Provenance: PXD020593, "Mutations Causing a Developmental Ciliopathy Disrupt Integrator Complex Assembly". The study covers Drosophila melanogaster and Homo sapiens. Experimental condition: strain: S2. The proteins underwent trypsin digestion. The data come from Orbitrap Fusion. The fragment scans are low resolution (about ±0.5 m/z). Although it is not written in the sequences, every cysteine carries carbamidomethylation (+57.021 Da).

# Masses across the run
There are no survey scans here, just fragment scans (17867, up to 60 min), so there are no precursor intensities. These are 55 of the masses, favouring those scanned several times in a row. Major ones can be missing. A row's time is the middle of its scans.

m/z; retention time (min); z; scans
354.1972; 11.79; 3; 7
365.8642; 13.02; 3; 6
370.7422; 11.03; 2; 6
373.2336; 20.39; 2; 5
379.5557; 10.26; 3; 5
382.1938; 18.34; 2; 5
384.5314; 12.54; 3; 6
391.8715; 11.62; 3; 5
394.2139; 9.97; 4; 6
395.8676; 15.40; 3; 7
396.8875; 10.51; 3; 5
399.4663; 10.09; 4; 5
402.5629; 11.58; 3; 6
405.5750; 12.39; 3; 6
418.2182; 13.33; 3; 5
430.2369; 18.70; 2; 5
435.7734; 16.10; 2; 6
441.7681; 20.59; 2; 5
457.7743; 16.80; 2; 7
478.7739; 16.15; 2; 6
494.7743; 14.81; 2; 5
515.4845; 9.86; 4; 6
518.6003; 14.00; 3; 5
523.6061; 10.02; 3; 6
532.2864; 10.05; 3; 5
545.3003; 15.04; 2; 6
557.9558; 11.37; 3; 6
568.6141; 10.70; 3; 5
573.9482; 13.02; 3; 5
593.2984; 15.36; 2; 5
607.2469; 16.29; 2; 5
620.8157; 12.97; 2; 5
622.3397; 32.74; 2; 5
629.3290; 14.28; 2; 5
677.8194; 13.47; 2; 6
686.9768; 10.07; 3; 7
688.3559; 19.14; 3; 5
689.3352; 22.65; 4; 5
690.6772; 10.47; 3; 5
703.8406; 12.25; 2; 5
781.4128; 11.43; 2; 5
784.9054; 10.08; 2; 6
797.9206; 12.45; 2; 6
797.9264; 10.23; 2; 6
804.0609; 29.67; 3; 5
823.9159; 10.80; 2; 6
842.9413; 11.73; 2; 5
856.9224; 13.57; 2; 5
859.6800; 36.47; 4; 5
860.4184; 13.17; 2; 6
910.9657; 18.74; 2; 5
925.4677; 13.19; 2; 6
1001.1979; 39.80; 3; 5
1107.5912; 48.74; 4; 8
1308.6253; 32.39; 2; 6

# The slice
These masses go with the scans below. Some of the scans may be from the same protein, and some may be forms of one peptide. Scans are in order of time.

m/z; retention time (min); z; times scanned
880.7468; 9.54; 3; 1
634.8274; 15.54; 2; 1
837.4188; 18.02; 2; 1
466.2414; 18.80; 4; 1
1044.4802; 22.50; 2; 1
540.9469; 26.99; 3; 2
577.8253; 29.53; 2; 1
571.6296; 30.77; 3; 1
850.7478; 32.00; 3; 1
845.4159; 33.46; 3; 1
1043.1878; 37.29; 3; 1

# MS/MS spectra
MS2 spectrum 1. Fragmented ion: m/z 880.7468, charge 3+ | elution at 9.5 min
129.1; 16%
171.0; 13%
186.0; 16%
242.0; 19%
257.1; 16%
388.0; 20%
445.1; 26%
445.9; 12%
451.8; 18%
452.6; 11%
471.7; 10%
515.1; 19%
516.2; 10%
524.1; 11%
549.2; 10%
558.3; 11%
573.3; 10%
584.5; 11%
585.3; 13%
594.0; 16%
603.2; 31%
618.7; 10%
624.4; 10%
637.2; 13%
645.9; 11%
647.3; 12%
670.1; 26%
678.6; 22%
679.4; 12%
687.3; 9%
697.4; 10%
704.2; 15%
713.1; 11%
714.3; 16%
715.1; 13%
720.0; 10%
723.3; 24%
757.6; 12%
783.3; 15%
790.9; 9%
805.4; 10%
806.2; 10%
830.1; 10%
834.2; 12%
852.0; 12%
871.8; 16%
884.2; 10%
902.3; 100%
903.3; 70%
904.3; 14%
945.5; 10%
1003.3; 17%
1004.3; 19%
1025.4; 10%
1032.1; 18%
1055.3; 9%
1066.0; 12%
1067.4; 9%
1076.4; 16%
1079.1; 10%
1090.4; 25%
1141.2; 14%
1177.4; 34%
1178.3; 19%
Candidate: ASTPSKDSNTSQSTASSTPTTSAGPGSK (99%)
Interpreted peaks:
mz,ion
388.0,y4+
445.1,y5+
516.2,y6+
603.2,y7+
704.2,y8+
805.4,y9+
902.3,y10+
451.8,y10++
1003.3,y11+
1090.4,y12+
1177.4,y13+
783.3,y17++
1076.4,b11+
242.0,b3-H2O+
723.3,b15-H2O++
903.3,y10+ isotope
1178.3,y13+ isotope

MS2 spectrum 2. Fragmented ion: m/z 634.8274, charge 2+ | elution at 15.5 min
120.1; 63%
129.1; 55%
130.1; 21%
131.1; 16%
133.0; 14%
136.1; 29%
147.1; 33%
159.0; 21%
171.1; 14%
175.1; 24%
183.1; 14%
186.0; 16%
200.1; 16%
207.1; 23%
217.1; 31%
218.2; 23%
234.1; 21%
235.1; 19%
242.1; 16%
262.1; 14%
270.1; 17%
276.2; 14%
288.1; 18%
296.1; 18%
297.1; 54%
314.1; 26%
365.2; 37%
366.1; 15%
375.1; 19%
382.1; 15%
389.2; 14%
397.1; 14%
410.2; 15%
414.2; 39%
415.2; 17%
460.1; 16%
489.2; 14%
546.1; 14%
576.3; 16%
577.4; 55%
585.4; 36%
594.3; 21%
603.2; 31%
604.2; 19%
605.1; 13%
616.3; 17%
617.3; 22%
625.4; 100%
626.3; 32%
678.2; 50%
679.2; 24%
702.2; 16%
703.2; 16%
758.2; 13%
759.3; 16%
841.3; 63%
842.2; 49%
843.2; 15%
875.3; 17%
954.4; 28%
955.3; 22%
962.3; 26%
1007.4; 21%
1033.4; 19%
Candidate: QGQIYTYPAAR at M+1 (90%)
Interpreted peaks:
mz,ion
175.1,y1+
414.2,y4+
577.4,y5+
678.2,y6+
841.3,y7+
954.4,y8+
186.0,b2+
314.1,b3+
397.1,y4-NH3+
296.1,b3-H2O+
297.1,b3-NH3+
410.2,b4-NH3+
625.4,precursor-H2O++
136.1,imm. Y
679.2,y6+ isotope

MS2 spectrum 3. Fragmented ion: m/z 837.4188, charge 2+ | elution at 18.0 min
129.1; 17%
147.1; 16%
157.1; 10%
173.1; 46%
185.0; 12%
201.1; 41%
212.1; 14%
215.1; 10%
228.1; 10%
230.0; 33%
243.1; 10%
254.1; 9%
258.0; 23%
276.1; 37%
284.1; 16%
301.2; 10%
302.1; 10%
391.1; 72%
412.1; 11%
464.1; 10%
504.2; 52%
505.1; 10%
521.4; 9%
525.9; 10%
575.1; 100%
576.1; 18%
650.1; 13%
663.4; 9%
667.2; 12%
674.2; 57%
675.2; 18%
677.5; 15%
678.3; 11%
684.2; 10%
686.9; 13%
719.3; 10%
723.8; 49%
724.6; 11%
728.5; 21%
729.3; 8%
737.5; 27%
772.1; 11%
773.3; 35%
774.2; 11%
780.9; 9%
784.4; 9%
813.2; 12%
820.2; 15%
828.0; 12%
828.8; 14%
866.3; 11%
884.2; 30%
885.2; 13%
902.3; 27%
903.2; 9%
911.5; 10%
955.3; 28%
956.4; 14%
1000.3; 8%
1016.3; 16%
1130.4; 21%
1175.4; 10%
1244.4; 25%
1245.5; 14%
Candidate: SLTQNNNEVVALDEK (99%)
Interpreted peaks:
mz,ion
147.1,y1+
276.1,y2+
391.1,y3+
504.2,y4+
575.1,y5+
674.2,y6+
773.3,y7+
902.3,y8+
1016.3,y9+
1130.4,y10+
1244.4,y11+
686.9,y12++
737.5,y13++
201.1,b2+
302.1,b3+
772.1,b7+
1000.3,b9+
258.0,y2-H2O+
284.1,b3-H2O+
412.1,b4-H2O+
884.2,b8-NH3+
173.1,a2+
505.1,y4+ isotope
576.1,y5+ isotope
675.2,y6+ isotope
774.2,y7+ isotope
885.2,b8-NH3+ isotope
903.2,y8+ isotope
1245.5,y11+ isotope

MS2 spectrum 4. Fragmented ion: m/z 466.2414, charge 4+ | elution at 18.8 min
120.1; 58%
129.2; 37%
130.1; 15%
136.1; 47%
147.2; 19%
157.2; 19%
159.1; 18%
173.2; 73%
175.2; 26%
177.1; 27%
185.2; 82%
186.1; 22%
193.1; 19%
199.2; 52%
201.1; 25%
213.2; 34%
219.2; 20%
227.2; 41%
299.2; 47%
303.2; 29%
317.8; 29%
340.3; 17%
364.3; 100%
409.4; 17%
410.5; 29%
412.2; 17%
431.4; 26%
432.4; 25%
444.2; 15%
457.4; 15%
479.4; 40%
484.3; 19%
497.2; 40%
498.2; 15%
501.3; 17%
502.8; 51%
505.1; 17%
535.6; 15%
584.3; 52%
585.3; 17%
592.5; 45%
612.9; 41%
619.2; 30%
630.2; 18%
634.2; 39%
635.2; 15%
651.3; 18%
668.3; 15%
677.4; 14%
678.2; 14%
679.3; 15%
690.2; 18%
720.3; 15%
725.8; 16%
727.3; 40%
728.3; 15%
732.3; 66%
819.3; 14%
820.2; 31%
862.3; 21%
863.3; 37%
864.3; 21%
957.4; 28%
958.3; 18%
Candidate: LGQLPEGYALWHGHQR (99%)
Interpreted peaks:
mz,ion
175.2,y1+
303.2,y2+
497.2,y4+
634.2,y5+
317.8,y5++
820.2,y6+
502.8,y8++
584.3,y9++
612.9,y10++
725.8,y12++
484.3,y12+++
299.2,b3+
412.2,b4+
677.4,y11++ or b7-H2O+
136.1,imm. Y
159.1,imm. W
498.2,y4+ isotope
635.2,y5+ isotope

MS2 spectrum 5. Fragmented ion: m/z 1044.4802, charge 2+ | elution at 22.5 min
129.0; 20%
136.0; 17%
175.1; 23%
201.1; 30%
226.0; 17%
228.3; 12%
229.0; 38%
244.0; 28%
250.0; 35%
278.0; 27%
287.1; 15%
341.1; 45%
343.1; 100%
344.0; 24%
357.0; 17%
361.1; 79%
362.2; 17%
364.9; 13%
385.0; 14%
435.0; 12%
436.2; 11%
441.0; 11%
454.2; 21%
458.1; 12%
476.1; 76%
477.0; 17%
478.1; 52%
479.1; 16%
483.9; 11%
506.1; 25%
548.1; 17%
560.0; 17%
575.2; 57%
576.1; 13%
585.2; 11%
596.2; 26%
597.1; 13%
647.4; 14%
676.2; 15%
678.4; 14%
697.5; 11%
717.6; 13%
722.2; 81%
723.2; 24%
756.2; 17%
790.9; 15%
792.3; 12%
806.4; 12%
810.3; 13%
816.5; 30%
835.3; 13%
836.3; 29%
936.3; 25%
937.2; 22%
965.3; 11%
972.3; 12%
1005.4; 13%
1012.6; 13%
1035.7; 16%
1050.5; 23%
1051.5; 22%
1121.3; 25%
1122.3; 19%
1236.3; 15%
Candidate: VENYSTGTDANTLFVDGER (99%)
Interpreted peaks:
mz,ion
175.1,y1+
361.1,y3+
476.1,y4+
575.2,y5+
722.2,y6+
936.3,y8+
1050.5,y9+
1121.3,y10+
229.0,b2+
343.1,b3+
506.1,b4+
458.1,y4-H2O+
676.2,b6-H2O+
201.1,a2+
478.1,a4+
835.3,b8-NH3+ or y7+
1035.7,precursor-H2O++
136.0,imm. Y
362.2,y3+ isotope
477.0,y4+ isotope
723.2,y6+ isotope
1122.3,y10+ isotope

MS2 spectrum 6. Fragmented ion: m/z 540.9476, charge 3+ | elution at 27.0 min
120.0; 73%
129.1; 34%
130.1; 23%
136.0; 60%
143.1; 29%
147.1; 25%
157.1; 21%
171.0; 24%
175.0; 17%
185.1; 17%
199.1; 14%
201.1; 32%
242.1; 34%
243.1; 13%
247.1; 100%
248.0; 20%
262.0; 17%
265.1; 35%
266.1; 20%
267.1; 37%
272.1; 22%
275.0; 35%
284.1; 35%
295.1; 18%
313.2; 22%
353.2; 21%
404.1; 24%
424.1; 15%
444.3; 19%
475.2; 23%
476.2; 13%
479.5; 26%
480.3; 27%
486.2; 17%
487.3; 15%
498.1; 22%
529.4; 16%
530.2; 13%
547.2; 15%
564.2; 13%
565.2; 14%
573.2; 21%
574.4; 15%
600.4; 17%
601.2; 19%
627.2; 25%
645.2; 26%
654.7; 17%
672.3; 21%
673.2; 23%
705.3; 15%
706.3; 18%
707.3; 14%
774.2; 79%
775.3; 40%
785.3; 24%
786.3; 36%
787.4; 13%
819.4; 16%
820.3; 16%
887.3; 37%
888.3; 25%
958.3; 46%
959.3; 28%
Candidate: EYEAAVAIFETIHK (99%)
Interpreted peaks:
mz,ion
284.1,y2+
199.1,y3++
498.1,y4+
627.2,y5+
774.2,y6+
887.3,y7+
444.3,y7++
958.3,y8+
529.4,y9++
565.2,y10++
600.4,y11++
247.1,b4++
424.1,b8++
275.0,b2-H2O+
265.1,a2+
147.1,y1+ or b2++
120.0,imm. F
136.0,imm. Y
775.3,y6+ isotope
888.3,y7+ isotope
959.3,y8+ isotope

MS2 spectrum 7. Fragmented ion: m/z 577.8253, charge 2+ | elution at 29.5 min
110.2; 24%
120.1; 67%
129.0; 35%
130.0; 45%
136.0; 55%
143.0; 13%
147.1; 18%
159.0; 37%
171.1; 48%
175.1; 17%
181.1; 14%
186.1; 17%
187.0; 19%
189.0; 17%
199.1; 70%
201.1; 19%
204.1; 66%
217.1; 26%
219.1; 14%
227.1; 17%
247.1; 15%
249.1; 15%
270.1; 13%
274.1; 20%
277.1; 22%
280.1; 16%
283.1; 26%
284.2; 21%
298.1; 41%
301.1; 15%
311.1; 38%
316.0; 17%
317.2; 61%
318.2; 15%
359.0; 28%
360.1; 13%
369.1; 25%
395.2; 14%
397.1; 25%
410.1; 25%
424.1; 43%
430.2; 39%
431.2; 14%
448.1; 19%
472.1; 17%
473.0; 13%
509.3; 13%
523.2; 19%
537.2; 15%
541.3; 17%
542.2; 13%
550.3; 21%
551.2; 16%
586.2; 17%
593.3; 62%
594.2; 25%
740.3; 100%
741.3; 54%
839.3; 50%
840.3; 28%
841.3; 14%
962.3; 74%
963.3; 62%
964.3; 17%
Candidate: ESVVFYLIGK (99%)
Interpreted peaks:
mz,ion
147.1,y1+
204.1,y2+
317.2,y3+
430.2,y4+
593.3,y5+
740.3,y6+
839.3,y7+
217.1,b2+
316.0,b3+
129.0,y1-H2O+
186.1,y2-H2O+
187.0,y2-NH3+
199.1,b2-H2O+
298.1,b3-H2O+
397.1,b4-H2O+
189.0,a2+
120.1,imm. F
136.0,imm. Y
431.2,y4+ isotope
594.2,y5+ isotope
741.3,y6+ isotope
840.3,y7+ isotope

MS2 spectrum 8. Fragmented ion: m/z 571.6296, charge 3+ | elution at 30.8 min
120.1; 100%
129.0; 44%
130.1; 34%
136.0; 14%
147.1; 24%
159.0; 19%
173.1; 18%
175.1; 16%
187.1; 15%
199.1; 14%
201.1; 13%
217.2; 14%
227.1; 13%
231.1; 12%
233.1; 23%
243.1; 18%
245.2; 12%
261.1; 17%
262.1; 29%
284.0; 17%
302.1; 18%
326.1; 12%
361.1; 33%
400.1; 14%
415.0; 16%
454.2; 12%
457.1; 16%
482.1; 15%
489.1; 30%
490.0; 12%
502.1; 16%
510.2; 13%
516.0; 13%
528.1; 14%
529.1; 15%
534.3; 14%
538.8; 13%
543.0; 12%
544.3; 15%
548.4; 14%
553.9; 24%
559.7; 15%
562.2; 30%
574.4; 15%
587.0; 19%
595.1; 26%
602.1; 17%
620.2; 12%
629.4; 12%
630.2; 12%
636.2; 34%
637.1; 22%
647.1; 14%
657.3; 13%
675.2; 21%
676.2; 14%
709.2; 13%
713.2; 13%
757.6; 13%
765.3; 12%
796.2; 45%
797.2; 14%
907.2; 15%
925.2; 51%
Candidate: LFATELLESNSFVDK (99%)
Interpreted peaks:
mz,ion
147.1,y1+
262.1,y2+
361.1,y3+
595.1,y5+
709.2,y6+
796.2,y7+
925.2,y8+
261.1,b2+
562.2,b5+
675.2,b6+
559.7,b10++
129.0,y1-H2O+
243.1,b2-H2O+
657.3,b6-H2O+
233.1,a2+
120.1,imm. F
797.2,y7+ isotope

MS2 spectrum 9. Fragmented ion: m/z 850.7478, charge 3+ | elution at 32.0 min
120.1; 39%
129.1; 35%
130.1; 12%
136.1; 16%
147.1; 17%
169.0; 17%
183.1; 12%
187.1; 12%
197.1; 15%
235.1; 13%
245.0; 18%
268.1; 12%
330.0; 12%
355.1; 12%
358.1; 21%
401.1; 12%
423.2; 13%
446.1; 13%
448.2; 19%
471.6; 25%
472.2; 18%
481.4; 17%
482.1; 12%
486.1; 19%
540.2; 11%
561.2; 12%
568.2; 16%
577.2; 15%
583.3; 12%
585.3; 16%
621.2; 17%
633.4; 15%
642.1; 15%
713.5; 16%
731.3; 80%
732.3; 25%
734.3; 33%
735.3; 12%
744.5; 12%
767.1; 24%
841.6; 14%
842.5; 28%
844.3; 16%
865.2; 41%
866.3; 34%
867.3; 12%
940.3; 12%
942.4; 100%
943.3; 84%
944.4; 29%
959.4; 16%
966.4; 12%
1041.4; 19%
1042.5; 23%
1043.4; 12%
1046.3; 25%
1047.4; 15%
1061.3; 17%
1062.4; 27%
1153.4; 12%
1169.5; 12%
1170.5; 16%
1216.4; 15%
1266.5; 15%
Candidate: VYCESQPM(ox)LPLGLSDIPGEAMVK (99%)
Interpreted peaks:
mz,ion
147.1,y1+
448.2,y4+
577.2,y5+
731.3,y7+
844.3,y8+
959.4,y9+
1046.3,y10+
1216.4,y12+
423.2,b3+
767.1,b6+
1153.4,b21++
129.1,y1-H2O+
942.4,y9-NH3+
245.0,b2-H2O+
621.2,b5-H2O+
235.1,a2+
136.1,imm. Y
732.3,y7+ isotope
1047.4,y10+ isotope

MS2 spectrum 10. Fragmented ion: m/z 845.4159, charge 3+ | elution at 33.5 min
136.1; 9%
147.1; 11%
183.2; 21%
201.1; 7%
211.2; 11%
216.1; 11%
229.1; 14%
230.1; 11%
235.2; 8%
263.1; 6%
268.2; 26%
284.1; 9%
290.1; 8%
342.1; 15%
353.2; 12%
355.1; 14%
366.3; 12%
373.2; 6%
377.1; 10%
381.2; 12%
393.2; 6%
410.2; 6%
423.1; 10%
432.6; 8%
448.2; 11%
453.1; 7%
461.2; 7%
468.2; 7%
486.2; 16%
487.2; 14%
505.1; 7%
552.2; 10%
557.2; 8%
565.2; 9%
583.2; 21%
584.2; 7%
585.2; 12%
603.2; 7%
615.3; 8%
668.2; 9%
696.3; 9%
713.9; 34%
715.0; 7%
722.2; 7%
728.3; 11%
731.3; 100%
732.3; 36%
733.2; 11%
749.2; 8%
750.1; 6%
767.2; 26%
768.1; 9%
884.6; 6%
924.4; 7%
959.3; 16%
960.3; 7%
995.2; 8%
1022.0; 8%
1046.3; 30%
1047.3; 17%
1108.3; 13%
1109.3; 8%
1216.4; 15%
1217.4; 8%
Compared with scan 9, the neutral mass is about 16.00 Da lighter. The peaks in common include that scan's b3+, b6+, y1+, y4+, y7+, y9+, y10+ and y12+.
Candidate: VYCESQPMLPLGLSDIPGEAMVK (99%)
Interpreted peaks:
mz,ion
147.1,y1+
377.1,y3+
448.2,y4+
731.3,y7+
366.3,y7++
959.3,y9+
1046.3,y10+
1216.4,y12+
713.9,y14++
884.6,y17++
263.1,b2+
423.1,b3+
552.2,b4+
767.2,b6+
995.2,b8+
1108.3,b9+
603.2,b10++
749.2,b6-H2O+
732.3,y7+ isotope
768.1,b6+ isotope
960.3,y9+ isotope
1047.3,y10+ isotope
1109.3,b9+ isotope
1217.4,y12+ isotope

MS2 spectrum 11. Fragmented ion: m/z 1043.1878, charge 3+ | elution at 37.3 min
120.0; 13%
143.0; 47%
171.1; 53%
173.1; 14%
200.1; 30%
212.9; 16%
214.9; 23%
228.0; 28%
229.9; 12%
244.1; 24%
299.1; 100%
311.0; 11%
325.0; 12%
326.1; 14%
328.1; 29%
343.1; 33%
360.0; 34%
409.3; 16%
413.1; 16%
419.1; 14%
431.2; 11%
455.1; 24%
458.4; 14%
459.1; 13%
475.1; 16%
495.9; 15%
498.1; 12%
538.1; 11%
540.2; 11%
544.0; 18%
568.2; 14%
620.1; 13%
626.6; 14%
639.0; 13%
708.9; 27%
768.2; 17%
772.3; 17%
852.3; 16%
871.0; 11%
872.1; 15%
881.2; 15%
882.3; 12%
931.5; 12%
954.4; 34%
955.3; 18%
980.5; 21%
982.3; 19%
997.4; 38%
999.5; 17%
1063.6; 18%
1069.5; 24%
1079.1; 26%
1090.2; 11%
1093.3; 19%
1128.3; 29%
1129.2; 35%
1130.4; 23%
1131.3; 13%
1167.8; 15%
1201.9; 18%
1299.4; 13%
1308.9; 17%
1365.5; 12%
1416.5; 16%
Candidate: AVQVDPDFVYSYTLLGHELVLTEEFDK (99%)
Interpreted peaks:
mz,ion
409.3,y3+
538.1,y4+
768.2,y6+
881.2,y7+
980.5,y8+
1093.3,y9+
1416.5,y12+
708.9,y12++
997.4,y17++
1079.1,y18++
1201.9,y20++
1365.5,y23++
171.1,b2+
299.1,b3+
244.1,y2-H2O+
143.0,a2+
954.4,y16++ or b9-NH3+
120.0,imm. F

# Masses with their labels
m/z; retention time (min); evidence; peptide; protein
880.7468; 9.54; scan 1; ASTPSKDSNTSQSTASSTPTTSAGPGSK; MRG15
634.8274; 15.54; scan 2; QGQIYTYPAAR at M+1; -
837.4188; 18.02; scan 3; SLTQNNNEVVALDEK; Usp10
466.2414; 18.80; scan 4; LGQLPEGYALWHGHQR; HIPP1
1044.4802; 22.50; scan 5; VENYSTGTDANTLFVDGER; MRG15
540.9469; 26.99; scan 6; EYEAAVAIFETIHK; Cdc27
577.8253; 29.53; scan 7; ESVVFYLIGK; Cdc27
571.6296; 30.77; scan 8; LFATELLESNSFVDK; HIPP1
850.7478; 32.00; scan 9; VYCESQPM(ox)LPLGLSDIPGEAMVK; CkIIbeta
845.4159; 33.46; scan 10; VYCESQPMLPLGLSDIPGEAMVK; CkIIbeta
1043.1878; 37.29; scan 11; AVQVDPDFVYSYTLLGHELVLTEEFDK; Cdc27

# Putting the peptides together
- Scans 1 and 5: 2 peptides of NuA4 complex subunit EAF3 homolog (MRG15, Q9Y0I1). These scans cover residues 9-27 and 118-145 of its 424 residues.
- Scans 4 and 8: 2 peptides of FI23914p1 (HIPP1, Q9VPB0). These scans cover residues 807-822 and 838-852 of its 926 residues.
- Scans 6, 7 and 11: 3 peptides of Cell division cycle protein 27 homolog (Cdc27, Q9VS37). These scans cover residues 592-605, 671-697 and 814-823 of its 900 residues.